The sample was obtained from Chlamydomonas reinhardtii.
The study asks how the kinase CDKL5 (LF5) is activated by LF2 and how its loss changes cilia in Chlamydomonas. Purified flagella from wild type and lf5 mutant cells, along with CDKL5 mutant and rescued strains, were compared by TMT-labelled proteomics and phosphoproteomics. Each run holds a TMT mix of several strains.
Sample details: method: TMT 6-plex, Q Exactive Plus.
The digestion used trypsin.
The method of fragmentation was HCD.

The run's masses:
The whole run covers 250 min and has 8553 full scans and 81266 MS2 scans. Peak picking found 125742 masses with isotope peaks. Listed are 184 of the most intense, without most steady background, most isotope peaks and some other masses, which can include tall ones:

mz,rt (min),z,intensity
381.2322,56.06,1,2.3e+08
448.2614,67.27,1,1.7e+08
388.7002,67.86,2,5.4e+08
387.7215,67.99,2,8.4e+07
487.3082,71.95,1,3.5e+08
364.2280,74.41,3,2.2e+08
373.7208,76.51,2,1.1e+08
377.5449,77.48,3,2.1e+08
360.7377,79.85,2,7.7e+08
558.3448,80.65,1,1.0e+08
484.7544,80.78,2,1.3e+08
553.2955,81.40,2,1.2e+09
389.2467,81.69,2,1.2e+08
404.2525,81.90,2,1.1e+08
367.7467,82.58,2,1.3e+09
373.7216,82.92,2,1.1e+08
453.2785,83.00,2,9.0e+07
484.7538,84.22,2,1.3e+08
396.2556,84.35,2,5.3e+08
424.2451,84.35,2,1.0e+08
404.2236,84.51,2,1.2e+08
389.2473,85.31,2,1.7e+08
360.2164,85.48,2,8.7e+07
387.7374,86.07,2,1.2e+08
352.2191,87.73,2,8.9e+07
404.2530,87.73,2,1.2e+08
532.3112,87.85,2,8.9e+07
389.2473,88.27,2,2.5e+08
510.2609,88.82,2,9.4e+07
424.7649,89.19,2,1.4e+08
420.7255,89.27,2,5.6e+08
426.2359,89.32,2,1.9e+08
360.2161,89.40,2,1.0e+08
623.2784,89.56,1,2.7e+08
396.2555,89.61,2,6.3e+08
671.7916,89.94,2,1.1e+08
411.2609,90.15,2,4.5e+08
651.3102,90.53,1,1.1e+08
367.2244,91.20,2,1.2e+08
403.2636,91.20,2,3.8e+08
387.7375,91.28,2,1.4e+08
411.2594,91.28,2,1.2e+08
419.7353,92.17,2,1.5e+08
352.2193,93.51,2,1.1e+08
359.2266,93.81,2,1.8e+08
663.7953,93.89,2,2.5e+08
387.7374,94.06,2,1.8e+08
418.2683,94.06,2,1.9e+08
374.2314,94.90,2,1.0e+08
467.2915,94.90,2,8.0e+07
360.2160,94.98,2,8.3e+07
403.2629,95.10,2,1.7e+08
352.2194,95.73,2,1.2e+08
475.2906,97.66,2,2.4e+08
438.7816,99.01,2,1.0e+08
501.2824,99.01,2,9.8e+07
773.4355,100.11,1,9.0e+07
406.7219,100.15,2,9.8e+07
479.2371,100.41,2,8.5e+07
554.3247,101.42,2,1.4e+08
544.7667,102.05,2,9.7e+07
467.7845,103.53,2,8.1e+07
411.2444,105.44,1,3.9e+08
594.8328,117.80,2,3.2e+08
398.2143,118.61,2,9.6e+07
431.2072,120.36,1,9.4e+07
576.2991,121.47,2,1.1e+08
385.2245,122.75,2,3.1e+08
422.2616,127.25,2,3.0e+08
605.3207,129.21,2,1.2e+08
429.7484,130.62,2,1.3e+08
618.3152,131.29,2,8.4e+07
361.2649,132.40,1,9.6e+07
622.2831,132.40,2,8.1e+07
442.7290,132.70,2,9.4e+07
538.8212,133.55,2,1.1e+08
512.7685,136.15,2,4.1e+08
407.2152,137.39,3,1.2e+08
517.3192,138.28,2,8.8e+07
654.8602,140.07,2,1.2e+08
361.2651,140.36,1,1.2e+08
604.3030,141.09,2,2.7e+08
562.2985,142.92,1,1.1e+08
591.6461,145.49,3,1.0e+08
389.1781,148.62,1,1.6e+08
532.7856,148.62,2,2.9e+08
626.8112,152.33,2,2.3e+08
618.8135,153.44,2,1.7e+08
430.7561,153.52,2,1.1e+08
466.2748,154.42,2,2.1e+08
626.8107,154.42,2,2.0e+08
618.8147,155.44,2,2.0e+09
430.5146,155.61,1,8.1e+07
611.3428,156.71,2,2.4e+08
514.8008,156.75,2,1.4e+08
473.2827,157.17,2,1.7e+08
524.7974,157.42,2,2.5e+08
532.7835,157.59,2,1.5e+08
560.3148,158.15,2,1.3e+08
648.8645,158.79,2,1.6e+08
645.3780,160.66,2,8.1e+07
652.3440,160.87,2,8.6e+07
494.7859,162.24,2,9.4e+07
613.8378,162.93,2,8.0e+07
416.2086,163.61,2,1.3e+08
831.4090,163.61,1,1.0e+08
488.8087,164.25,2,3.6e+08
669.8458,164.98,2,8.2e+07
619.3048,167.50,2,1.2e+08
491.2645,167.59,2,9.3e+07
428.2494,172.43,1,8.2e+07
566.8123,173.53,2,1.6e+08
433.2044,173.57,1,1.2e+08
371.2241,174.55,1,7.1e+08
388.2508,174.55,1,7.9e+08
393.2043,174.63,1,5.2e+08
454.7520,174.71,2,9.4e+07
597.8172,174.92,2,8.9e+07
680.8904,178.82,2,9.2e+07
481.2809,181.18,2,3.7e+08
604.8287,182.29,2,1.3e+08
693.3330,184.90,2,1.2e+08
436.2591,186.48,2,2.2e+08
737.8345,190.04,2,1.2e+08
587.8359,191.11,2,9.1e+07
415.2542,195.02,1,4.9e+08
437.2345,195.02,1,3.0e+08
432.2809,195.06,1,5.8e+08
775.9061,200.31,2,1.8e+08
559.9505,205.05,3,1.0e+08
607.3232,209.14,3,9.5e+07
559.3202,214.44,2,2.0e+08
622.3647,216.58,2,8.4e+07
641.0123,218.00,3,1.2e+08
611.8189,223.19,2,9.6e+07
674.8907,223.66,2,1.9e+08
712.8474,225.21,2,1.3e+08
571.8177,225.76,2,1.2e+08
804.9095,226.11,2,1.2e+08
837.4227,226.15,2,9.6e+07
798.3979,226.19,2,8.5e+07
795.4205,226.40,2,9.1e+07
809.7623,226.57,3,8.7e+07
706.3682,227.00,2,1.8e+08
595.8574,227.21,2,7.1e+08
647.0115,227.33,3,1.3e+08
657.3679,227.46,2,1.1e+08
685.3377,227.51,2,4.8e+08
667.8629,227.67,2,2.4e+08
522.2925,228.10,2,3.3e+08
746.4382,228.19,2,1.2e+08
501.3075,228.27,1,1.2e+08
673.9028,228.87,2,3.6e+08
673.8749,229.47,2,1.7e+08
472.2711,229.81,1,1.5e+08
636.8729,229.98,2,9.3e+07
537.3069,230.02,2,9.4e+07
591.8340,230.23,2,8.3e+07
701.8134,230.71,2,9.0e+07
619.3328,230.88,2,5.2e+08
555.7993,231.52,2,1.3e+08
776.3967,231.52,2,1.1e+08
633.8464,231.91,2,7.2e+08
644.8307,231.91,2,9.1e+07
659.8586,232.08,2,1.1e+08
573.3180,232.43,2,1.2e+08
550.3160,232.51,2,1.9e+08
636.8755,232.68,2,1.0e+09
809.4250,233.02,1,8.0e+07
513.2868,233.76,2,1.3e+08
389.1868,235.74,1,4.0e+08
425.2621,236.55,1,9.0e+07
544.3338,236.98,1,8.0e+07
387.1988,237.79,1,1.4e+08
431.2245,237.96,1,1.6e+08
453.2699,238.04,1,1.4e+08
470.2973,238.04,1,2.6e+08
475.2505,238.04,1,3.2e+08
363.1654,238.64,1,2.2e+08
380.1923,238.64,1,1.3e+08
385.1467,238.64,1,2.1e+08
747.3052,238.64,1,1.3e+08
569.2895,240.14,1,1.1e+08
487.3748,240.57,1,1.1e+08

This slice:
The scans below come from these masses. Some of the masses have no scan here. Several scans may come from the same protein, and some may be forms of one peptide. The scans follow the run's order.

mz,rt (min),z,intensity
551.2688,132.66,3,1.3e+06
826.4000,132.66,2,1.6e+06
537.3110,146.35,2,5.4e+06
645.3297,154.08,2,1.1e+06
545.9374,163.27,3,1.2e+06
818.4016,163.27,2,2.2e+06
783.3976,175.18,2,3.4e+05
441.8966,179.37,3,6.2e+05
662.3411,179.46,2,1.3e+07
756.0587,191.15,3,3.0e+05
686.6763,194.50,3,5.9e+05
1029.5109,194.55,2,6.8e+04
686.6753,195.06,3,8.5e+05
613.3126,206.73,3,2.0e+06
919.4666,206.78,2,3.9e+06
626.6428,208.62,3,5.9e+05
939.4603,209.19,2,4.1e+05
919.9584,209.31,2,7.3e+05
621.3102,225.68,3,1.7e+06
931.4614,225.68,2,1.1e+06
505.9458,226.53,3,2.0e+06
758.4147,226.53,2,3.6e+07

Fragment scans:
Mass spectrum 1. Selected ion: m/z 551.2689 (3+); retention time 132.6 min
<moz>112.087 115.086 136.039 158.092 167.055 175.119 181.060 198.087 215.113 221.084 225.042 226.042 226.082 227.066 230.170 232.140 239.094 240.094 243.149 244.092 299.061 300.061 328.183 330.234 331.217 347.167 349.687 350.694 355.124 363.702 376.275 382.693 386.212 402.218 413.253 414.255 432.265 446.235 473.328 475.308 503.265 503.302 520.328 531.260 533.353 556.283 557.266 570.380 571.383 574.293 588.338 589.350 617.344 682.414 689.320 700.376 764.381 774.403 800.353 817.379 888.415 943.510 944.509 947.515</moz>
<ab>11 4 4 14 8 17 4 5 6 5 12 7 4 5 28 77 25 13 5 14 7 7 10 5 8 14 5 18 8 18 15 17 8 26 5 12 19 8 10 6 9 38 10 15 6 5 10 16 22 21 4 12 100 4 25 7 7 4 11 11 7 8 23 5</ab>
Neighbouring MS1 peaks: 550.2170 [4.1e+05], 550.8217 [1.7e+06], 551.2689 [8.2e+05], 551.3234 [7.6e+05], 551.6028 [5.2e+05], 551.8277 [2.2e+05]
Annotated peaks:
175.119 y1 +R
232.140 y2 +G
347.167 y3 +D
446.235 y4 +V
574.293 y5 +Q
689.320 y6 +D
817.379 y7 +Q
888.415 y8 +A
331.217 b1 +(+229.16)-T
432.265 b2 +T
503.302 b3 +A
617.344 b4 +N
764.381 b5 +M(+15.99)
158.092 y1-NH3
215.113 y2-NH3
556.283 y5-H2O
557.266 y5-NH3
800.353 y7-NH3
414.255 b2-H2O
475.308 a3
589.350 a4
244.092 int(QD)
112.087 Imm-R-NH3
230.170 cleaved tag
Ranked matches:
1. (+229.16)-TTANM(+15.99)AQDQVDGR	99%
From: AAA+ ATPase domain-containing protein (CHLRE_16g685450v5, A0A2K3CUR8)

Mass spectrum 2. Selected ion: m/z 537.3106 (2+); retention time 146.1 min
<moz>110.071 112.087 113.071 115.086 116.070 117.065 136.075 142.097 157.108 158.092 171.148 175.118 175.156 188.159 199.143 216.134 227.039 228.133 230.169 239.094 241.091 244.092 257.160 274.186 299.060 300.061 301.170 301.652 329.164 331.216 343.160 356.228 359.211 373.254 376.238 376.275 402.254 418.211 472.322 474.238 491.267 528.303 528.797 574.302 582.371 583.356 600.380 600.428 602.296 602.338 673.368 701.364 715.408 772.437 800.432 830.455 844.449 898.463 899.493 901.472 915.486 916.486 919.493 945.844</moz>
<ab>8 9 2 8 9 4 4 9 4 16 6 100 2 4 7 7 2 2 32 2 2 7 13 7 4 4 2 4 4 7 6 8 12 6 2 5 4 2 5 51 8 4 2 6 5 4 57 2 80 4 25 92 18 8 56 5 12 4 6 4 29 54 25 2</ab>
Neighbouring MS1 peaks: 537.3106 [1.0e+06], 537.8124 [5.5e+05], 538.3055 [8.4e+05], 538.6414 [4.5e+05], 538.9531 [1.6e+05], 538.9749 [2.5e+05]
Annotated peaks:
175.118 y1 +R
274.186 y2 +V
373.254 y3 +V
472.322 y4 +V
600.380 y5 +Q
715.408 y6 +D
359.211 b1 +(+229.16)-E
474.238 b2 +D
602.296 b3 +Q
701.364 b4 +V
800.432 b5 +V
899.493 b6 +V
157.108 y1-H2O
158.092 y1-NH3
257.160 y2-NH3
356.228 y3-NH3
583.356 y5-NH3
331.216 a1
574.302 a3
673.368 a4
772.437 a5
528.303 precursor-H2O++
528.797 precursor-NH3++
171.148 int(VV-CO)
199.143 int(VV)
228.133 int(QV)
244.092 int(DQ)
343.160 int(DQV)
112.087 Imm-R-NH3
230.169 cleaved tag
Ranked matches:
1. (+229.16)-EDQVVVR	99%
From: AAA+ ATPase domain-containing protein (CHLRE_16g685450v5, A0A2K3CUR8)

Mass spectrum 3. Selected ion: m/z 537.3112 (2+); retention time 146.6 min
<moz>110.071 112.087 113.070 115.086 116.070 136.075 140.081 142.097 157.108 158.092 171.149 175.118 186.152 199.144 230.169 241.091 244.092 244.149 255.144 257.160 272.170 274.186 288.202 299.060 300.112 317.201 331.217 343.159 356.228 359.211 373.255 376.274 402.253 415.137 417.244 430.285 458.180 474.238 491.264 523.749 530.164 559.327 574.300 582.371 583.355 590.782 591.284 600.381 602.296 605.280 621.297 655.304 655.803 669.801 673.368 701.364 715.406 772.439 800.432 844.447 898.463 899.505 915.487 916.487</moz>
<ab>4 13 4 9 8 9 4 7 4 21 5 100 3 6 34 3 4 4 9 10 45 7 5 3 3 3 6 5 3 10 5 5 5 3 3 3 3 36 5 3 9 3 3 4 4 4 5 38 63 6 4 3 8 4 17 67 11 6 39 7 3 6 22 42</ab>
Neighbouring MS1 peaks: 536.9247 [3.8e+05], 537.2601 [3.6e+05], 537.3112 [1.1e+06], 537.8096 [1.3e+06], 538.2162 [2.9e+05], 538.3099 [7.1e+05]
The same precursor as scan 2. Recurring here: scan 2's b4, b5, b6, y1, y2, y3, y5 and y6.
Annotated peaks:
175.118 y1 +R
274.186 y2 +V
373.255 y3 +V
600.381 y5 +QV
715.406 y6 +D
359.211 b1 +(+229.16)-E
474.238 b2 +D
602.296 b3 +Q
701.364 b4 +V
800.432 b5 +V
899.505 b6 +V
157.108 y1-H2O
158.092 y1-NH3
257.160 y2-NH3
356.228 y3-NH3
583.355 y5-NH3
331.217 a1
574.300 a3
673.368 a4
772.439 a5
171.149 int(VV-CO)
199.144 int(VV)
244.092 int(DQ)
343.159 int(DQV)
112.087 Imm-R-NH3
230.169 cleaved tag
Ranked matches:
1. (+229.16)-EDQVVVR	99%
From: AAA+ ATPase domain-containing protein (CHLRE_16g685450v5, A0A2K3CUR8)

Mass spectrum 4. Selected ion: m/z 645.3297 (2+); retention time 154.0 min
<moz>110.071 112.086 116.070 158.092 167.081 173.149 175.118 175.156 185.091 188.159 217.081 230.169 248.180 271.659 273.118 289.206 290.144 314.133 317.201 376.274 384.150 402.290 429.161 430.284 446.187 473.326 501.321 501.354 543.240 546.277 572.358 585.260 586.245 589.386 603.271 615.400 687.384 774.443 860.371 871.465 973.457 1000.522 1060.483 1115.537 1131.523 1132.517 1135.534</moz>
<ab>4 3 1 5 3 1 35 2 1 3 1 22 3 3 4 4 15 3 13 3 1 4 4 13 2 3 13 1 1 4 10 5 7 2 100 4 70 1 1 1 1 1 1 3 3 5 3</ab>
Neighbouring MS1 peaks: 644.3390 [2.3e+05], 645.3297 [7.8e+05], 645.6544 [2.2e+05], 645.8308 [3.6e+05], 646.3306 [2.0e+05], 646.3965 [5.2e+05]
Annotated peaks:
175.118 y1 +R
290.144 y2 +D
603.271 y5 +PSE
860.371 y8 +AAD
973.457 y9 +L
317.201 b1 +(+229.16)-S
430.284 b2 +L
501.321 b3 +A
572.358 b4 +A
687.384 b5 +D
871.465 b7 +PS
1115.537 b9 +ED
158.092 y1-NH3
273.118 y2-NH3
585.260 y5-H2O
586.245 y5-NH3
289.206 a1
402.290 a2
473.326 a3
167.081 int(PS-H2O)
185.091 int(PS)
217.081 int(SE)
314.133 int(PSE)
429.161 int(DPSE)
112.086 Imm-R-NH3
230.169 cleaved tag
Ranked matches:
1. (+229.16)-SLAADPSEDR	99%
From: AAA+ ATPase domain-containing protein (CHLRE_16g685450v5, A0A2K3CUR8)

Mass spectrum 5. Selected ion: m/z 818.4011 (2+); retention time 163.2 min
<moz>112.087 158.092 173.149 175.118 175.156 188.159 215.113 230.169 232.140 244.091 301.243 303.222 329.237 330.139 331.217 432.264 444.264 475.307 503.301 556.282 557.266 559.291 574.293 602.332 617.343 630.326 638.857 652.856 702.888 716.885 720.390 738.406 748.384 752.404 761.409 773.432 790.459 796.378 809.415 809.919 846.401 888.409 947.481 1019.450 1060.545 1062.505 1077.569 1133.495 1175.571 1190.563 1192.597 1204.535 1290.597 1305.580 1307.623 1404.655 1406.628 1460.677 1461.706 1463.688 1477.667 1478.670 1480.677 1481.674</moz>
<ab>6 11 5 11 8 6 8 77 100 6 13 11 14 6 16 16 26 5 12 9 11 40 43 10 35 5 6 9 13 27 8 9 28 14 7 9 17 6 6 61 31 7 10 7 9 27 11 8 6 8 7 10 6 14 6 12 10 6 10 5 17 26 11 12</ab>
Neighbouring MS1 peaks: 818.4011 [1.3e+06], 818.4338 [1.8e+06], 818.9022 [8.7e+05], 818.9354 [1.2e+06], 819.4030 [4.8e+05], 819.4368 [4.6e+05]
Relative to scan 1, this peptide measures about 16.00 Da lighter. Shared peaks include that scan's b1, b2, b3, b4, y1, y2, y5 and y8. Moved by the same mass: scan 1's b5 to 748.384.
Annotated peaks:
175.118 y1 +R
232.140 y2 +G
574.293 y5 +QVD
888.409 y8 +AQD
1019.450 y9 +M
1133.495 y10 +N
1204.535 y11 +A
1305.580 y12 +T
331.217 b1 +(+229.16)-T
432.264 b2 +T
503.301 b3 +A
617.343 b4 +N
748.384 b5 +M
947.481 b7 +AQ
1062.505 b8 +D
1190.563 b9 +Q
1404.655 b11 +VD
158.092 y1-NH3
215.113 y2-NH3
330.139 y3-NH3
556.282 y5-H2O
557.266 y5-NH3
303.222 a1
475.307 a3
720.390 a5
244.091 int(QD)
112.087 Imm-R-NH3
230.169 cleaved tag
Ranked matches:
1. (+229.16)-TTANMAQDQVDGR	99%
From: AAA+ ATPase domain-containing protein (CHLRE_16g685450v5, A0A2K3CUR8)

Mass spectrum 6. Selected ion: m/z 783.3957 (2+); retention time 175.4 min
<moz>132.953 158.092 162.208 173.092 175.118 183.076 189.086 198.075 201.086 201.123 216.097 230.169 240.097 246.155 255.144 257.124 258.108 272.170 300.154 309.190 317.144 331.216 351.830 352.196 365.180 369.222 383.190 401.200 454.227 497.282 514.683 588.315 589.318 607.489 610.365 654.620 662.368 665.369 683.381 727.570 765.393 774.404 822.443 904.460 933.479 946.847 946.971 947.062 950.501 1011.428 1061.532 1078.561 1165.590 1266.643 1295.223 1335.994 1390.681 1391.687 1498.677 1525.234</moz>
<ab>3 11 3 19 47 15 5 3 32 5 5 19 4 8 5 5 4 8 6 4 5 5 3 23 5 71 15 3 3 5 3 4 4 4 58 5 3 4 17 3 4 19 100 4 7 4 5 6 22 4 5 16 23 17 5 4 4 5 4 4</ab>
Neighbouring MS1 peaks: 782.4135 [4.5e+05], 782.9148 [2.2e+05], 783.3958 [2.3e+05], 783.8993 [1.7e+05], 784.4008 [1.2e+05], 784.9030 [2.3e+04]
Annotated peaks:
175.118 y1 +R
272.170 y2 +P
369.222 y3 +P
497.282 y4 +Q
610.365 y5 +L
822.443 y7 +PD
950.501 y8 +Q
1078.561 y9 +Q
1165.590 y10 +S
1266.643 y11 +T
201.086 b2 +EA
300.154 b3 +V
401.200 b4 +T
1391.687 b13
158.092 y1-NH3
255.144 y2-NH3
352.196 y3-NH3
933.479 y8-NH3
1061.532 y9-NH3
183.076 b2-H2O
383.190 b4-H2O
173.092 a2
189.086 int(TS)
201.123 int(VT)
216.097 int(SQ)
257.124 int(QQ)
317.144 int(TSQ)
454.227 int(QPDL)
Ranked matches:
1. EAVTSQQPDLQPPR	90%
From: AAA+ ATPase domain-containing protein (CHLRE_16g685450v5, A0A2K3CUR8)

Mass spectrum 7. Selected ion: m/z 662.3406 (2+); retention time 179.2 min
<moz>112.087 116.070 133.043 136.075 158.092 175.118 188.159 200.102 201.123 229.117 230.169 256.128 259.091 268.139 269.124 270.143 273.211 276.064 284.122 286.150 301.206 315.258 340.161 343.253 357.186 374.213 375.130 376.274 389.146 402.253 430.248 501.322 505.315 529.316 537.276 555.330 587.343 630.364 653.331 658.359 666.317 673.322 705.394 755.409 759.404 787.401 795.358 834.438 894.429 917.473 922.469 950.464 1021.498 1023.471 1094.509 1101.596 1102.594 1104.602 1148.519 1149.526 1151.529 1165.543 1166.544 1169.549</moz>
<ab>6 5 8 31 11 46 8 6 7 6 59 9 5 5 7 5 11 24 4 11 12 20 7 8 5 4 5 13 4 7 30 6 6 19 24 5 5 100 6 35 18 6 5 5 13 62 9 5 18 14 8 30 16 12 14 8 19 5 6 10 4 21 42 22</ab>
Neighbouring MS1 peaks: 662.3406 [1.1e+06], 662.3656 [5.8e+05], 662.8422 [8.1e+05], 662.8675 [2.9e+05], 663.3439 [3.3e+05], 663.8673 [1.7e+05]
Annotated peaks:
175.118 y1 +R
374.213 y3 +AQ
537.276 y4 +Y
666.317 y5 +E
795.358 y6 +E
894.429 y7 +V
1023.471 y8 +E
301.206 b1 +(+229.16)-A
430.248 b2 +E
529.316 b3 +V
658.359 b4 +E
787.401 b5 +E
950.464 b6 +Y
1021.498 b7 +A
158.092 y1-NH3
286.150 y2-NH3
357.186 y3-NH3
273.211 a1
402.253 a2
501.322 a3
630.364 a4
759.404 a5
922.469 a6
653.331 precursor-H2O++
200.102 int(AQ)
201.123 int(EV-CO)
229.117 int(EV)
259.091 int(EE)
112.087 Imm-R-NH3
136.075 Imm-Y
230.169 cleaved tag
Ranked matches:
1. (+229.16)-AEVEEYAQR	99%
From: AAA+ ATPase domain-containing protein (CHLRE_16g685450v5, A0A2K3CUR8)

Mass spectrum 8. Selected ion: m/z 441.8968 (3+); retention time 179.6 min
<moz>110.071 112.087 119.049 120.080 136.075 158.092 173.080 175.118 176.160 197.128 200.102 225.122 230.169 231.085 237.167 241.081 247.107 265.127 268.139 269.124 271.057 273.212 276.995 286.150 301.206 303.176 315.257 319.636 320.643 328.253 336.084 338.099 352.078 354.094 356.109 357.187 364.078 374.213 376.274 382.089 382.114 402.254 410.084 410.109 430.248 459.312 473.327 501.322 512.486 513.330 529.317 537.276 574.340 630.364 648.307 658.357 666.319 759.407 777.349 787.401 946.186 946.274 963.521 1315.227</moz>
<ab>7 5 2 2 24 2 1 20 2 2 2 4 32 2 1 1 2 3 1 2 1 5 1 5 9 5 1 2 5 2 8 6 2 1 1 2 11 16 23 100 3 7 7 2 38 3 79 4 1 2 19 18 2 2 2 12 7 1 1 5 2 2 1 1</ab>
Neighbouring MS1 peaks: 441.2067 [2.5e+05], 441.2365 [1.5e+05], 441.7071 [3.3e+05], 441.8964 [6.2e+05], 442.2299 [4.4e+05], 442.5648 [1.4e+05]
Same neutral mass as scan 7, at another charge and at about the same time. Recurring here: scan 7's b2, b3, b4, b5, y1, y3, y4 and y5.
Annotated peaks:
175.118 y1 +R
303.176 y2 +Q
374.213 y3 +A
537.276 y4 +Y
666.319 y5 +E
301.206 b1 +(+229.16)-A
430.248 b2 +E
529.317 b3 +V
658.357 b4 +E
787.401 b5 +E
158.092 y1-NH3
286.150 y2-NH3
357.187 y3-NH3
648.307 y5-H2O
777.349 y6-H2O
273.212 a1
402.254 a2
501.322 a3
630.364 a4
759.407 a5
112.087 Imm-R-NH3
136.075 Imm-Y
230.169 cleaved tag
Ranked matches:
1. (+229.16)-AEVEEYAQR	99%
From: AAA+ ATPase domain-containing protein (CHLRE_16g685450v5, A0A2K3CUR8)

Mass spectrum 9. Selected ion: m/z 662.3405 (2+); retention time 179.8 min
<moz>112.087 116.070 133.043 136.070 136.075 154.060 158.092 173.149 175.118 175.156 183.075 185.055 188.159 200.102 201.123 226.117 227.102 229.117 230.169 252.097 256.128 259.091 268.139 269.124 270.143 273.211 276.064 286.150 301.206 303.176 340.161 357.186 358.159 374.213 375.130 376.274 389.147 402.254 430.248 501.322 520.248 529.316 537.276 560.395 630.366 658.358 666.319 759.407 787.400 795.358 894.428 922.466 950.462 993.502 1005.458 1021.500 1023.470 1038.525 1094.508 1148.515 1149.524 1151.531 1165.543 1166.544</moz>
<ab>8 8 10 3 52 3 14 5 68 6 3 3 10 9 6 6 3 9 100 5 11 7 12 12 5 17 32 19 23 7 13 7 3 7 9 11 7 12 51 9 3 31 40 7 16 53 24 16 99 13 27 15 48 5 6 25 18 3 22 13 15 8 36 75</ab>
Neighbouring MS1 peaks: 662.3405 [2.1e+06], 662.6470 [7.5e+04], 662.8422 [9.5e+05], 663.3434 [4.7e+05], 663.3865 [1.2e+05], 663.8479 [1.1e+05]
The same precursor as scan 7. The peaks in common include that scan's b7, y1, y3, y4, y5, y6, y7 and y8.
Annotated peaks:
175.118 y1 +R
303.176 y2 +Q
374.213 y3 +A
537.276 y4 +Y
666.319 y5 +E
795.358 y6 +E
894.428 y7 +V
1023.470 y8 +E
301.206 b1 +(+229.16)-A
430.248 b2 +E
529.316 b3 +V
658.358 b4 +E
787.400 b5 +E
950.462 b6 +Y
1021.500 b7 +A
158.092 y1-NH3
286.150 y2-NH3
357.186 y3-NH3
520.248 y4-NH3
1005.458 y8-H2O
273.211 a1
402.254 a2
501.322 a3
630.366 a4
759.407 a5
922.466 a6
993.502 a7
200.102 int(AQ)
201.123 int(EV-CO)
229.117 int(EV)
259.091 int(EE)
358.159 int(EVE)
112.087 Imm-R-NH3
136.075 Imm-Y
230.169 cleaved tag
Ranked matches:
1. (+229.16)-AEVEEYAQR	99%
From: AAA+ ATPase domain-containing protein (CHLRE_16g685450v5, A0A2K3CUR8)

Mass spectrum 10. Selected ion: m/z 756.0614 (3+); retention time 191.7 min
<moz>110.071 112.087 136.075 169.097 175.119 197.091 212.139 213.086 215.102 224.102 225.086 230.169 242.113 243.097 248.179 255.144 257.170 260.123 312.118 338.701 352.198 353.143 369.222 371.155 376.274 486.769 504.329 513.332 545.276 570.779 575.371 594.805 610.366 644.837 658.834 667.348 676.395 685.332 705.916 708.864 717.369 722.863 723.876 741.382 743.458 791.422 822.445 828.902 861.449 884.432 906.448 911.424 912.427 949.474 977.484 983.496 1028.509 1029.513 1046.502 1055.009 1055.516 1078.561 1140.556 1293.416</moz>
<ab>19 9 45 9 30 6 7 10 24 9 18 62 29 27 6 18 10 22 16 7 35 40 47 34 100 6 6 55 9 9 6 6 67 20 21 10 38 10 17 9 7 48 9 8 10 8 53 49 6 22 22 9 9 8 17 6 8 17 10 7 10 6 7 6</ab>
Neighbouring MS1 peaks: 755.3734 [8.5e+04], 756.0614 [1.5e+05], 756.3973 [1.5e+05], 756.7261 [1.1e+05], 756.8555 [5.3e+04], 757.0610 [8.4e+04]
Against scan 6, this peptide measures about 700.39 Da heavier. Recurring here: scan 6's y1, y3, y5, y7 and y9.
Annotated peaks:
175.119 y1 +R
369.222 y3 +PP
610.366 y5 +LQ
822.445 y7 +PD
1078.561 y9 +QQ
861.449 y15++
545.276 b3 +(+229.16)-EAD
594.805 b9++
658.834 b10++ +Q
722.863 b11++ +Q
828.902 b13++ +PD
949.474 b15++ +LQ
255.144 y2-NH3
352.198 y3-NH3
884.432 b6-NH3
983.496 b7-NH3
112.087 Imm-R-NH3
230.169 cleaved tag
Ranked matches:
1. (+229.16)-EADREAVTSQQPDLQPPR	80%
From: AAA+ ATPase domain-containing protein (CHLRE_16g685450v5, A0A2K3CUR8), if the peptide is right

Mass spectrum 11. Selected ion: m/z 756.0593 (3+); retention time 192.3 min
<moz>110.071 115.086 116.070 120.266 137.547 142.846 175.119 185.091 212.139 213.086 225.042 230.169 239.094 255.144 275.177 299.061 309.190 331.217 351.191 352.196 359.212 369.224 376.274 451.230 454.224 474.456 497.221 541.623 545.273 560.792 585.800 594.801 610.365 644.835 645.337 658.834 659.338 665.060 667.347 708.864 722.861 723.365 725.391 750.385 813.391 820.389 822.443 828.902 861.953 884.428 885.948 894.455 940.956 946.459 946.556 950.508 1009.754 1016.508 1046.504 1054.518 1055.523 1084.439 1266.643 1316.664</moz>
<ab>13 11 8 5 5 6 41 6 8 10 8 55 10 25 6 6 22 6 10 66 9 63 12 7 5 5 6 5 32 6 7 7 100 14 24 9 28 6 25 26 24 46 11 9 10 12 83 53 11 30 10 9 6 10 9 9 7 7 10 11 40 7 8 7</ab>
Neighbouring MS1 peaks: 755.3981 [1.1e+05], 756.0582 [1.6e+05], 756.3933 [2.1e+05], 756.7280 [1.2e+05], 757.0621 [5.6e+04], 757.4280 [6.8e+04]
Relative to scan 6, the neutral mass is about 700.38 Da heavier. The peaks in common include scan 6's y1, y3, y5, y7, y8 and y11.
Annotated peaks:
175.119 y1 +R
369.224 y3 +PP
610.365 y5 +LQ
725.391 y6 +D
822.443 y7 +P
950.508 y8 +Q
1266.643 y11 +TSQ
359.212 b1 +(+229.16)-E
545.273 b3 +AD
351.191 b4++ +R
451.230 b6++ +EA
594.801 b9++ +VTS
1316.664 b10 +Q
658.834 b10++
722.861 b11++ +Q
828.902 b13++ +PD
255.144 y2-NH3
352.196 y3-NH3
813.391 b5-NH3
884.428 b6-NH3
585.800 b9-H2O++
820.389 b13-NH3++
940.956 b15-NH3++
331.217 a1
750.385 precursor-NH3+++
185.091 int(PD-CO)
213.086 int(PD)
230.169 cleaved tag
Ranked matches:
1. (+229.16)-EADREAVTSQQPDLQPPR	99%
From: AAA+ ATPase domain-containing protein (CHLRE_16g685450v5, A0A2K3CUR8)

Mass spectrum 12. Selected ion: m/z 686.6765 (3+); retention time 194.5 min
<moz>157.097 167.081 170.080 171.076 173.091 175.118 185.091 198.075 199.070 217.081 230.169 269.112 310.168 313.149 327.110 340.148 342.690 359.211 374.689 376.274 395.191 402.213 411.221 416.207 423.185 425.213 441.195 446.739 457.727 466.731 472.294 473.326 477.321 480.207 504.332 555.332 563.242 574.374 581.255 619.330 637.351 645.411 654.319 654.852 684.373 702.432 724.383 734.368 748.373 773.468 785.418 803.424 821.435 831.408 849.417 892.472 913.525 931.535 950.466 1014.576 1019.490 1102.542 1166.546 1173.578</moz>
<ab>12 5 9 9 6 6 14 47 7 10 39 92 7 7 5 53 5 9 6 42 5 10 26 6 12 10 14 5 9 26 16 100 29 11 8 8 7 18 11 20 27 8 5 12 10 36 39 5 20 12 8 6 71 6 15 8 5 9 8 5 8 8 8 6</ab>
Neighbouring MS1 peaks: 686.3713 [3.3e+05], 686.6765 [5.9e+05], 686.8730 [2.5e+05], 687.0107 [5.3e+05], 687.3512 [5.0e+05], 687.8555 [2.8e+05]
Annotated peaks:
376.274 y1 +K(+229.16)
477.321 y2 +T
637.351 y3 +C(+57.02)
724.383 y4 +S
821.435 y5 +P
411.221 y5++
892.472 y6 +A
446.739 y6++
359.211 b1 +(+229.16)-E
472.294 b2 +L
619.330 b3 +M(+15.99)
748.373 b4 +E
849.417 b5 +T
950.466 b6 +T
1166.546 b8 +SE
803.424 y5-H2O
402.213 y5-H2O++
555.332 b3-CH4SO
684.373 b4-CH4SO
785.418 b5-CH4SO
831.408 b5-H2O
1019.490 b7-H2O
1102.542 b8-CH4SO
1173.578 b9-CH4SO
230.169 cleaved tag
Ranked matches:
1. (+229.16)-ELM(+15.99)ETTSEAPSC(+57.02)TK(+229.16)	99%
From: AAA+ ATPase domain-containing protein (CHLRE_16g685450v5, A0A2K3CUR8)

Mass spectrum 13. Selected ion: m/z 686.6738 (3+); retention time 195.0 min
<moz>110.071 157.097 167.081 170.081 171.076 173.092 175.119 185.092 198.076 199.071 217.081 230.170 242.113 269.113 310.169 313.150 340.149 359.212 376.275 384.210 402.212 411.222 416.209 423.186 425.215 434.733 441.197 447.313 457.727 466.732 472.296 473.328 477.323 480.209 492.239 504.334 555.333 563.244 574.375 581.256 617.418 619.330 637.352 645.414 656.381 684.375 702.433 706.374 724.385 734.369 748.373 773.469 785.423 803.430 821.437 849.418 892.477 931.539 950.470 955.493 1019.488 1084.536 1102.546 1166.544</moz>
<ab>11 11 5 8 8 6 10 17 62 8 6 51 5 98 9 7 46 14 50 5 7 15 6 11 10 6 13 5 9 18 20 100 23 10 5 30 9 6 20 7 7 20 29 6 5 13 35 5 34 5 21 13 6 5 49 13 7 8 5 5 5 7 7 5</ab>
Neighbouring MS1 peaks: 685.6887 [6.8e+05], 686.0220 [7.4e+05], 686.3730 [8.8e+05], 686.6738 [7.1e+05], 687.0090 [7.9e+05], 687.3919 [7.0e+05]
The same precursor as scan 12. Recurring here: that scan's b8, y1, y2, y3, y4, y5, y5++ and y6.
Annotated peaks:
376.275 y1 +K(+229.16)
477.323 y2 +T
637.352 y3 +C(+57.02)
724.385 y4 +S
821.437 y5 +P
411.222 y5++
892.477 y6 +A
359.212 b1 +(+229.16)-E
472.296 b2 +L
619.330 b3 +M(+15.99)
748.373 b4 +E
849.418 b5 +T
950.470 b6 +T
1166.544 b8 +SE
706.374 y4-H2O
803.430 y5-H2O
555.333 b3-CH4SO
684.375 b4-CH4SO
785.423 b5-CH4SO
1019.488 b7-H2O
1102.546 b8-CH4SO
230.170 cleaved tag
Ranked matches:
1. (+229.16)-ELM(+15.99)ETTSEAPSC(+57.02)TK(+229.16)	99%
From: AAA+ ATPase domain-containing protein (CHLRE_16g685450v5, A0A2K3CUR8)

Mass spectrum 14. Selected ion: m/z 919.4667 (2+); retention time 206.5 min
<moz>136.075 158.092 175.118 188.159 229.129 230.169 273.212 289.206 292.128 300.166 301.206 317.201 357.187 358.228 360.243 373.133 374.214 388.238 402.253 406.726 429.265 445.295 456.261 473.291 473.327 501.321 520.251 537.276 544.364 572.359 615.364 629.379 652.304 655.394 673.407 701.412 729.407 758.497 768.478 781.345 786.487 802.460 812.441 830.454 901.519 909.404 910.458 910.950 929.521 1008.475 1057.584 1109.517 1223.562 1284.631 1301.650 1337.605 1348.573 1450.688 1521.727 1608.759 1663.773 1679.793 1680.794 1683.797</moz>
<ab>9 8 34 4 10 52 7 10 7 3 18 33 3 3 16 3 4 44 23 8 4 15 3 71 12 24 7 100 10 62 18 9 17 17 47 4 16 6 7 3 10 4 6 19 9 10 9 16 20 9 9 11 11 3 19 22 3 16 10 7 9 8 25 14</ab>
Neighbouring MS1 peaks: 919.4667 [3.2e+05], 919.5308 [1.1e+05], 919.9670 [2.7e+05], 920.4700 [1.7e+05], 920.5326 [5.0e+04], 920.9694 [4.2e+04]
Annotated peaks:
175.118 y1 +R
374.214 y4 +GAA
537.276 y5 +Y
652.304 y6 +D
781.345 y7 +E
909.404 y8 +Q
1008.475 y9 +V
1109.517 y10 +T
1223.562 y11 +N
1337.605 y12 +N
1450.688 y13 +I
317.201 b1 +(+229.16)-S
388.238 b2 +A
501.321 b3 +I
615.364 b4 +N
729.407 b5 +N
830.454 b6 +T
929.521 b7 +V
1057.584 b8 +Q
1301.650 b10 +ED
1521.727 b12 +YG
158.092 y1-NH3
229.129 y2-NH3
300.166 y3-NH3
357.187 y4-NH3
520.251 y5-NH3
812.441 b6-H2O
1284.631 b10-NH3
289.206 a1
360.243 a2
473.327 a3
701.412 a5
802.460 a6
910.458 precursor-H2O++
910.950 precursor-NH3++
292.128 int(YGA)
373.133 int(QED)
136.075 Imm-Y
230.169 cleaved tag
Ranked matches:
1. (+229.16)-SAINNTVQEDYGAAR	99%
From: AAA+ ATPase domain-containing protein (CHLRE_16g685450v5, A0A2K3CUR8)

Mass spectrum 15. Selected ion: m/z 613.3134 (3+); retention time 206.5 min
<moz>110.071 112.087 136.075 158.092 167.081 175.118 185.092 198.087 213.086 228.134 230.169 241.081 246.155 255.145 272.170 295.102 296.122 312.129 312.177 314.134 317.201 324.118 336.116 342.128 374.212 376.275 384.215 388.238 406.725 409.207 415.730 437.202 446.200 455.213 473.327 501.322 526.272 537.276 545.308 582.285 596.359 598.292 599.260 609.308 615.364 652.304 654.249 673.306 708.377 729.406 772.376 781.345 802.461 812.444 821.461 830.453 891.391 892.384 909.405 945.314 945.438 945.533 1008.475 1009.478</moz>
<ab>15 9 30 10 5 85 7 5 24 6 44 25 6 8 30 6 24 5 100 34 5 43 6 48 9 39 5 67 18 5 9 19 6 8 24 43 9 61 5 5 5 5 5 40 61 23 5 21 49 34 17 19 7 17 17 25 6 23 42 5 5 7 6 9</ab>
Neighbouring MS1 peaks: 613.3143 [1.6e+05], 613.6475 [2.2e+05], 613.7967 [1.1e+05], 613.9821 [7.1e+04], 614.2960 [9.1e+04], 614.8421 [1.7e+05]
Same neutral mass as scan 14, in a different charge state and at about the same time. The peaks in common include that scan's b6, y1, y4, y5, y6, y7, y8 and y9.
Annotated peaks:
175.118 y1 +R
246.155 y2 +A
374.212 y4 +GA
537.276 y5 +Y
652.304 y6 +D
781.345 y7 +E
909.405 y8 +Q
1008.475 y9 +V
317.201 b1 +(+229.16)-S
388.238 b2 +A
501.322 b3 +I
615.364 b4 +N
729.406 b5 +N
830.453 b6 +T
158.092 y1-NH3
891.391 y8-H2O
892.384 y8-NH3
446.200 y8-H2O++
812.444 b6-H2O
473.327 a3
802.461 a6
228.134 int(IN)
336.116 int(DYG)
112.087 Imm-R-NH3
136.075 Imm-Y
230.169 cleaved tag
Ranked matches:
1. (+229.16)-SAINNTVQEDYGAAR	99%
From: AAA+ ATPase domain-containing protein (CHLRE_16g685450v5, A0A2K3CUR8)

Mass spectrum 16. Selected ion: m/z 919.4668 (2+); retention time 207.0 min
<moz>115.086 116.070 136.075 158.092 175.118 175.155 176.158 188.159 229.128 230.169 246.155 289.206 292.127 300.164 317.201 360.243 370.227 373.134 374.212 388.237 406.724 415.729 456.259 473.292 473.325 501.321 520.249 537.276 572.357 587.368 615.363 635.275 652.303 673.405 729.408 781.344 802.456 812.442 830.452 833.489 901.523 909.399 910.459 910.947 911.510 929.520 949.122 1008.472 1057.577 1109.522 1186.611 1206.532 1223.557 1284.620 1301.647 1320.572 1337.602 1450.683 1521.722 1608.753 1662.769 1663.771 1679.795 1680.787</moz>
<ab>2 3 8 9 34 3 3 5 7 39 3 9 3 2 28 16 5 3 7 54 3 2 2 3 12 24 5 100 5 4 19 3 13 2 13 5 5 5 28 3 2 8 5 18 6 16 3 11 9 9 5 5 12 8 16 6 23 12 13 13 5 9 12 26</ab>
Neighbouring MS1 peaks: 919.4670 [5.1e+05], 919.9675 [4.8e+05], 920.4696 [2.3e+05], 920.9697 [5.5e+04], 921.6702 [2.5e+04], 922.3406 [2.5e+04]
The same precursor as scan 14. Shared peaks include that scan's y6, y7, y8, y9, y10, y11, y12 and y13.
Annotated peaks:
175.118 y1 +R
246.155 y2 +A
374.212 y4 +GA
537.276 y5 +Y
652.303 y6 +D
781.344 y7 +E
909.399 y8 +Q
1008.472 y9 +V
1109.522 y10 +T
1223.557 y11 +N
1337.602 y12 +N
1450.683 y13 +I
317.201 b1 +(+229.16)-S
388.237 b2 +A
501.321 b3 +I
615.363 b4 +N
729.408 b5 +N
830.452 b6 +T
929.520 b7 +V
1057.577 b8 +Q
1186.611 b9 +E
1301.647 b10 +D
1521.722 b12 +YG
158.092 y1-NH3
229.128 y2-NH3
300.164 y3-NH3
520.249 y5-NH3
635.275 y6-NH3
1206.532 y11-NH3
1320.572 y12-NH3
370.227 b2-H2O
812.442 b6-H2O
911.510 b7-H2O
1284.620 b10-NH3
289.206 a1
360.243 a2
473.325 a3
587.368 a4
802.456 a6
901.523 a7
910.459 precursor-H2O++
910.947 precursor-NH3++
292.127 int(YGA)
373.134 int(QED)
136.075 Imm-Y
230.169 cleaved tag
Ranked matches:
1. (+229.16)-SAINNTVQEDYGAAR	99%
From: AAA+ ATPase domain-containing protein (CHLRE_16g685450v5, A0A2K3CUR8)

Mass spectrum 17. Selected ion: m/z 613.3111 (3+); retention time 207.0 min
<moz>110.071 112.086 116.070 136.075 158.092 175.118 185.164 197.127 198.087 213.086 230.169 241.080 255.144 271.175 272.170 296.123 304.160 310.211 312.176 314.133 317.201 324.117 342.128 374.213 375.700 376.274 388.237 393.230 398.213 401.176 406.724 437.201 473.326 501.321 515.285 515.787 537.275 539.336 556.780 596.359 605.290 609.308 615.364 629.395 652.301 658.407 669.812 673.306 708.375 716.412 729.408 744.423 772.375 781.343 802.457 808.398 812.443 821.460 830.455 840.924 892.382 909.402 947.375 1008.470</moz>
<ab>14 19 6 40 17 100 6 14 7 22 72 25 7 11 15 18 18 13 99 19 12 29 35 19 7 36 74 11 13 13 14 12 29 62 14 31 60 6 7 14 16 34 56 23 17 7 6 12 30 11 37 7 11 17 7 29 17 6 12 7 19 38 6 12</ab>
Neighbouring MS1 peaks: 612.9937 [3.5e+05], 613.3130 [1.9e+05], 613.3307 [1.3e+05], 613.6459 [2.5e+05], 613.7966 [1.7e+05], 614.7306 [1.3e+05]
Same precursor as scan 15. Shared peaks include that scan's b6, y1, y4, y5, y6, y7, y8 and y9.
Annotated peaks:
175.118 y1 +R
374.213 y4 +GAA
537.275 y5 +Y
652.301 y6 +D
781.343 y7 +E
909.402 y8 +Q
1008.470 y9 +V
317.201 b1 +(+229.16)-S
388.237 b2 +A
501.321 b3 +I
615.364 b4 +N
729.408 b5 +N
830.455 b6 +T
158.092 y1-NH3
892.382 y8-NH3
812.443 b6-H2O
473.326 a3
802.457 a6
112.086 Imm-R-NH3
136.075 Imm-Y
230.169 cleaved tag
Ranked matches:
1. (+229.16)-SAINNTVQEDYGAAR	99%
From: AAA+ ATPase domain-containing protein (CHLRE_16g685450v5, A0A2K3CUR8)

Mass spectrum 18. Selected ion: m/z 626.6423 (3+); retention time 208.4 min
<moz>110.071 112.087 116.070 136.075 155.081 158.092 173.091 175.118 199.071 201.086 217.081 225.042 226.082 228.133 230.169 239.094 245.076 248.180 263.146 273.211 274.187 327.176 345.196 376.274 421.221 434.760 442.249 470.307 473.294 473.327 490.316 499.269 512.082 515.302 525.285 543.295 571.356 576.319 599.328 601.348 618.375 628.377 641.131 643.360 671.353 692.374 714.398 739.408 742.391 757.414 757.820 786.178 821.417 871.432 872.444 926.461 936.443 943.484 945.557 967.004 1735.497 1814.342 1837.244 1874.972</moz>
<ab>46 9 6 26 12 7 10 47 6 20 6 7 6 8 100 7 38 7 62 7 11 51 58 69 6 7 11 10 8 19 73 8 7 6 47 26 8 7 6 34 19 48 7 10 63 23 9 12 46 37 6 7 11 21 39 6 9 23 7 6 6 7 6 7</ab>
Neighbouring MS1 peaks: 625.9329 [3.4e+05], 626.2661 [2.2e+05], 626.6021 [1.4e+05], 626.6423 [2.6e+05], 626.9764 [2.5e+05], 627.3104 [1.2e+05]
Annotated peaks:
175.118 y1 +R
274.187 y2 +V
421.221 y3 +M(+15.99)
692.374 y6 +GTI
821.417 y7 +E
936.443 y8 +D
345.196 b1 +(+229.16)-D
442.249 b2 +P
543.295 b3 +T
671.353 b4 +Q
742.391 b5 +A
871.432 b6 +E
158.092 y1-NH3
470.307 y4-CH4SO
571.356 y5-CH4SO
628.377 y6-CH4SO
757.414 y7-CH4SO
872.444 y8-CH4SO
943.484 y9-CH4SO
525.285 b3-H2O
515.302 a3
643.360 a4
714.398 a5
112.087 Imm-R-NH3
230.169 cleaved tag
Ranked matches:
1. (+229.16)-DPTQAEADEGTIM(+15.99)VR	99%
From: AAA+ ATPase domain-containing protein (CHLRE_16g685450v5, A0A2K3CUR8)

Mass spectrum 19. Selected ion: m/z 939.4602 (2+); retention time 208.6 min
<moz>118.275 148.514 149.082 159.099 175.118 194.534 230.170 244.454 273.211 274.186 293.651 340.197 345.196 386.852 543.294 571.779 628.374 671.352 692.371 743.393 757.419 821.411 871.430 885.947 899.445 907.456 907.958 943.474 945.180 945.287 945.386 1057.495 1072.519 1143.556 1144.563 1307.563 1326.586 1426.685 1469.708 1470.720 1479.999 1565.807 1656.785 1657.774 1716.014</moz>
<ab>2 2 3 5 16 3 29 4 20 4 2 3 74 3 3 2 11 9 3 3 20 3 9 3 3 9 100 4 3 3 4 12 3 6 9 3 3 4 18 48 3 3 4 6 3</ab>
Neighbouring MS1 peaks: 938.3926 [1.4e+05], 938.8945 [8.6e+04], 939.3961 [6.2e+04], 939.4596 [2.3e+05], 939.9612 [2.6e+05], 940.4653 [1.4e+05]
Same neutral mass as scan 18, in a different charge state and at about the same time. Recurring here: that scan's b1, b3, b4, b6, y1, y2, y6 and y7.
Annotated peaks:
175.118 y1 +R
274.186 y2 +V
692.371 y6
821.411 y7 +E
345.196 b1 +(+229.16)-D
543.294 b3 +PT
671.352 b4 +Q
871.430 b6 +AE
1057.495 b8 +AD
628.374 y6-CH4SO
757.419 y7-CH4SO
943.474 y9-CH4SO
1072.519 y10-CH4SO
1143.556 y11-CH4SO
1469.708 y14-CH4SO
1326.586 b11-H2O
907.456 precursor-CH4SO++
230.170 cleaved tag
Ranked matches:
1. (+229.16)-DPTQAEADEGTIM(+15.99)VR	99%
From: AAA+ ATPase domain-containing protein (CHLRE_16g685450v5, A0A2K3CUR8)

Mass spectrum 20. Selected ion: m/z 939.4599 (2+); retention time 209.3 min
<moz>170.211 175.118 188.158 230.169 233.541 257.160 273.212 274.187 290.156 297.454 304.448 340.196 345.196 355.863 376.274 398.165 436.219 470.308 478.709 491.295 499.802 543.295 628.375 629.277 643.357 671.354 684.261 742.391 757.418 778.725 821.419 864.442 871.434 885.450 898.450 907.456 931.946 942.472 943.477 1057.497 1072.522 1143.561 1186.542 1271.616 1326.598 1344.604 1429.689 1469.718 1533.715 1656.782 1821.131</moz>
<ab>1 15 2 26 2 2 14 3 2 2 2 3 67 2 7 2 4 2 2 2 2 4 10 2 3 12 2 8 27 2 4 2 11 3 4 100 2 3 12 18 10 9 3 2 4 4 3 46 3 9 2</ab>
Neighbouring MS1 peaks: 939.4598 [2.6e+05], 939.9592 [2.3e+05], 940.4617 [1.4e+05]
Same neutral mass as scan 18, at another charge. The peaks in common include scan 18's b1, b3, b4, b5, b6, y1, y2 and y7.
Annotated peaks:
175.118 y1 +R
274.187 y2 +V
821.419 y7
1533.715 y14
345.196 b1 +(+229.16)-D
543.295 b3 +PT
671.354 b4 +Q
742.391 b5 +A
871.434 b6 +E
942.472 b7 +A
1057.497 b8 +D
1186.542 b9 +E
1344.604 b11 +GT
257.160 y2-NH3
470.308 y4-CH4SO
628.375 y6-CH4SO
757.418 y7-CH4SO
943.477 y9-CH4SO
1072.522 y10-CH4SO
1143.561 y11-CH4SO
1271.616 y12-CH4SO
1469.718 y14-CH4SO
1326.598 b11-H2O
643.357 a4
907.456 precursor-CH4SO++
230.169 cleaved tag
Ranked matches:
1. (+229.16)-DPTQAEADEGTIM(+15.99)VR	99%
From: AAA+ ATPase domain-containing protein (CHLRE_16g685450v5, A0A2K3CUR8)

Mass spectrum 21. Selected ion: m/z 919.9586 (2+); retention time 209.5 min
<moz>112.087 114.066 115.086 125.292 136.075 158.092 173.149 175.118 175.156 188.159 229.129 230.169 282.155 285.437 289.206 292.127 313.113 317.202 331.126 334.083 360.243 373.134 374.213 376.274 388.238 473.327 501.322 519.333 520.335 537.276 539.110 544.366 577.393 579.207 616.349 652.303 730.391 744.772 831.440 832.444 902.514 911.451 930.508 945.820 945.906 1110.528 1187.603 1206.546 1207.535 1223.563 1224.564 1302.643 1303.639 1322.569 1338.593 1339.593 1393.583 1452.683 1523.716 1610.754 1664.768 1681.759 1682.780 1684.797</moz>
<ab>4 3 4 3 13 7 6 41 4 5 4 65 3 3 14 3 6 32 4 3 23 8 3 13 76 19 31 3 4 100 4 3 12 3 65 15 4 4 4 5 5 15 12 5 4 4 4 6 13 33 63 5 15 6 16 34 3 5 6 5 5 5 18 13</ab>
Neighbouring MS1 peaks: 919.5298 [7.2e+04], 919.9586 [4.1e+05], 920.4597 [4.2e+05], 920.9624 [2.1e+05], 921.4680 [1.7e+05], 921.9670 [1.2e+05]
Relative to scan 16, the neutral mass is about 0.98 Da heavier. Shared peaks include that scan's b1, b2, b3, y1, y4, y5, y6 and y11. Shifted by that mass: that scan's b4 to 616.349, b5 to 730.391, b6 to 831.440, b7 to 930.508, b9 to 1187.603.
Annotated peaks:
175.118 y1 +R
374.213 y4 +GAA
537.276 y5 +Y
652.303 y6 +D
1223.563 y11
1338.593 y12 +N(+0.98)
317.202 b1 +(+229.16)-S
388.238 b2 +A
501.322 b3 +I
616.349 b4 +N(+0.98)
730.391 b5 +N
831.440 b6 +T
930.508 b7 +V
1187.603 b9 +QE
1302.643 b10 +D
158.092 y1-NH3
229.129 y2-NH3
1206.546 y11-NH3
289.206 a1
360.243 a2
473.327 a3
902.514 a7
292.127 int(YGA)
313.113 int(N(+0.98)NT-H2O)
331.126 int(N(+0.98)NT)
373.134 int(QED)
112.087 Imm-R-NH3
136.075 Imm-Y
230.169 cleaved tag
Ranked matches:
1. (+229.16)-SAIN(+0.98)NTVQEDYGAAR	99%
From: AAA+ ATPase domain-containing protein (CHLRE_16g685450v5, A0A2K3CUR8)

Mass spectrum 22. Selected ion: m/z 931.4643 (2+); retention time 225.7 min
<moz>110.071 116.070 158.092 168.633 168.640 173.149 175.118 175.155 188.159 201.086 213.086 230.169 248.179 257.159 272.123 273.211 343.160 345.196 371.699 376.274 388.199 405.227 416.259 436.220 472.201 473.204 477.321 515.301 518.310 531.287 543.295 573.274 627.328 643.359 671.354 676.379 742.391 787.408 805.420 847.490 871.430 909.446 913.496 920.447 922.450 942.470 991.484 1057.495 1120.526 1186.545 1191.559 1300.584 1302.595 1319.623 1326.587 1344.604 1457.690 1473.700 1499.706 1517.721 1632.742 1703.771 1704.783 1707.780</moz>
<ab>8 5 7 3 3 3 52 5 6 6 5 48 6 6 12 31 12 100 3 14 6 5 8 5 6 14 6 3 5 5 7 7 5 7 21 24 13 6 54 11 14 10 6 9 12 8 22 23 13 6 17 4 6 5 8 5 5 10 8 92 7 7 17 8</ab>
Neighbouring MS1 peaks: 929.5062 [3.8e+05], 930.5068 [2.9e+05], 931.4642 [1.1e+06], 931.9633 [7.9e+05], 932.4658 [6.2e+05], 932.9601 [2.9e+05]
Against scan 18, this peptide measures about 15.99 Da lighter. The peaks in common include that scan's b1, b3, b4, b5, b6 and y1. Moved by the same mass: scan 18's y3 to 405.227, y6 to 676.379, y7 to 805.420, y8 to 920.447.
Annotated peaks:
175.118 y1 +R
405.227 y3 +MV
518.310 y4 +I
676.379 y6 +GT
805.420 y7 +E
920.447 y8 +D
991.484 y9 +A
1120.526 y10 +E
1191.559 y11 +A
1319.623 y12 +Q
1517.721 y14 +PT
345.196 b1 +(+229.16)-D
543.295 b3 +PT
671.354 b4 +Q
742.391 b5 +A
871.430 b6 +E
942.470 b7 +A
1057.495 b8 +D
1186.545 b9 +E
1344.604 b11 +GT
1457.690 b12 +I
158.092 y1-NH3
257.159 y2-NH3
388.199 y3-NH3
787.408 y7-H2O
1302.595 y12-NH3
1499.706 y14-H2O
1326.587 b11-H2O
515.301 a3
643.359 a4
922.450 precursor-H2O++
201.086 int(AE)
272.123 int(AEA)
230.169 cleaved tag
Ranked matches:
1. (+229.16)-DPTQAEADEGTIMVR	99%
From: AAA+ ATPase domain-containing protein (CHLRE_16g685450v5, A0A2K3CUR8)

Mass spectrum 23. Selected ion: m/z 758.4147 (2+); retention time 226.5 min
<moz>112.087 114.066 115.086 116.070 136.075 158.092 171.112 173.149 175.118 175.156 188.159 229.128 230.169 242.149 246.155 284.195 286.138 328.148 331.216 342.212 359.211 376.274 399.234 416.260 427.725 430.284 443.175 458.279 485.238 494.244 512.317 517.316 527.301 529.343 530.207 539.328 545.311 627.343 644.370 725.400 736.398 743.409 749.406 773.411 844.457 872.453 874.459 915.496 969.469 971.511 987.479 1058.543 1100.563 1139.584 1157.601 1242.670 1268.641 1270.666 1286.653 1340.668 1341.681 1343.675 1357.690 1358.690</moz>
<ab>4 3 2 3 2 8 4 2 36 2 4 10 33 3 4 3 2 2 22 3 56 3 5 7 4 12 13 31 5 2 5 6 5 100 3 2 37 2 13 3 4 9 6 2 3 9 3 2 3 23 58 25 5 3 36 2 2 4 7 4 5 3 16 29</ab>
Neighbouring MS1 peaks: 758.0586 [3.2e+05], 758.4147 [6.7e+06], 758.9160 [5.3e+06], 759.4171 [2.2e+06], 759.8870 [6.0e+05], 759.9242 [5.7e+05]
Annotated peaks:
175.118 y1 +R
246.155 y2 +A
416.260 y4 +GL
529.343 y5 +I
644.370 y6 +D
773.411 y7 +E
874.459 y8 +T
971.511 y9 +P
1058.543 y10 +S
359.211 b1 +(+229.16)-E
458.279 b2 +V
545.311 b3 +S
743.409 b5 +PT
872.453 b6 +E
987.479 b7 +D
1100.563 b8 +I
1270.666 b10 +GL
158.092 y1-NH3
229.128 y2-NH3
342.212 y3-NH3
399.234 y4-NH3
512.317 y5-NH3
627.343 y6-NH3
527.301 b3-H2O
725.400 b5-H2O
969.469 b7-H2O
331.216 a1
430.284 a2
517.316 a3
844.457 a6
1242.670 a10
749.406 precursor-H2O++
171.112 int(IG)
242.149 int(GLA)
284.195 int(IGL)
286.138 int(SPT)
328.148 int(PTE)
443.175 int(PTED)
112.087 Imm-R-NH3
230.169 cleaved tag
Ranked matches:
1. (+229.16)-EVSPTEDIGLAR	99%
From: AAA+ ATPase domain-containing protein (CHLRE_16g685450v5, A0A2K3CUR8)

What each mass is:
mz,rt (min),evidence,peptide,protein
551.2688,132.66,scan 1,(+229.16)-TTANM(+15.99)AQDQVDGR,AAA+ ATPase domain-containing protein (A0A2K3CUR8)
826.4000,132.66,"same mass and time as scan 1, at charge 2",(+229.16)-TTANM(+15.99)AQDQVDGR,AAA+ ATPase domain-containing protein (A0A2K3CUR8)
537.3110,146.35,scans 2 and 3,(+229.16)-EDQVVVR,AAA+ ATPase domain-containing protein (A0A2K3CUR8)
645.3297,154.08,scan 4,(+229.16)-SLAADPSEDR,AAA+ ATPase domain-containing protein (A0A2K3CUR8)
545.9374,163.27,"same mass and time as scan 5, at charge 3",(+229.16)-TTANMAQDQVDGR,AAA+ ATPase domain-containing protein (A0A2K3CUR8)
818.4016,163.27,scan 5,(+229.16)-TTANMAQDQVDGR,AAA+ ATPase domain-containing protein (A0A2K3CUR8)
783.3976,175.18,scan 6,EAVTSQQPDLQPPR,AAA+ ATPase domain-containing protein (A0A2K3CUR8)
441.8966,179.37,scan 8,(+229.16)-AEVEEYAQR,AAA+ ATPase domain-containing protein (A0A2K3CUR8)
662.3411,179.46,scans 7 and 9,(+229.16)-AEVEEYAQR,AAA+ ATPase domain-containing protein (A0A2K3CUR8)
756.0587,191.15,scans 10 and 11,(+229.16)-EADREAVTSQQPDLQPPR,AAA+ ATPase domain-containing protein (A0A2K3CUR8)
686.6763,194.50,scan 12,(+229.16)-ELM(+15.99)ETTSEAPSC(+57.02)TK(+229.16),AAA+ ATPase domain-containing protein (A0A2K3CUR8)
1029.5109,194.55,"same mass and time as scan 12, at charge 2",(+229.16)-ELM(+15.99)ETTSEAPSC(+57.02)TK(+229.16),AAA+ ATPase domain-containing protein (A0A2K3CUR8)
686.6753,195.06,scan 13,(+229.16)-ELM(+15.99)ETTSEAPSC(+57.02)TK(+229.16),AAA+ ATPase domain-containing protein (A0A2K3CUR8)
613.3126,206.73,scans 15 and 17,(+229.16)-SAINNTVQEDYGAAR,AAA+ ATPase domain-containing protein (A0A2K3CUR8)
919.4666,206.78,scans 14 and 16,(+229.16)-SAINNTVQEDYGAAR,AAA+ ATPase domain-containing protein (A0A2K3CUR8)
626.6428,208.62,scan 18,(+229.16)-DPTQAEADEGTIM(+15.99)VR,AAA+ ATPase domain-containing protein (A0A2K3CUR8)
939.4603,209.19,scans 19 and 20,(+229.16)-DPTQAEADEGTIM(+15.99)VR,AAA+ ATPase domain-containing protein (A0A2K3CUR8)
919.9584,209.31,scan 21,(+229.16)-SAIN(+0.98)NTVQEDYGAAR,AAA+ ATPase domain-containing protein (A0A2K3CUR8)
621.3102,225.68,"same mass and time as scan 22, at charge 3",(+229.16)-DPTQAEADEGTIMVR,AAA+ ATPase domain-containing protein (A0A2K3CUR8)
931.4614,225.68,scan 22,(+229.16)-DPTQAEADEGTIMVR,AAA+ ATPase domain-containing protein (A0A2K3CUR8)
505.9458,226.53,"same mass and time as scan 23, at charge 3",(+229.16)-EVSPTEDIGLAR,AAA+ ATPase domain-containing protein (A0A2K3CUR8)
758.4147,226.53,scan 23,(+229.16)-EVSPTEDIGLAR,AAA+ ATPase domain-containing protein (A0A2K3CUR8)

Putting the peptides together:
- Scans 1, 2, 3, 4, 5, 6, 7, 8, 9, 11, 12, 13, 14, 15, 16, 17, 18, 19, 20, 21, 22 and 23: 10 peptides of AAA+ ATPase domain-containing protein (CHLRE_16g685450v5, A0A2K3CUR8). These scans cover residues 93-110, 539-553, 868-876, 886-892, 1091-1104, 1354-1368, 1765-1774, 1891-1902 and 2166-2178 of its 4209 residues. Scan 10 may belong here too.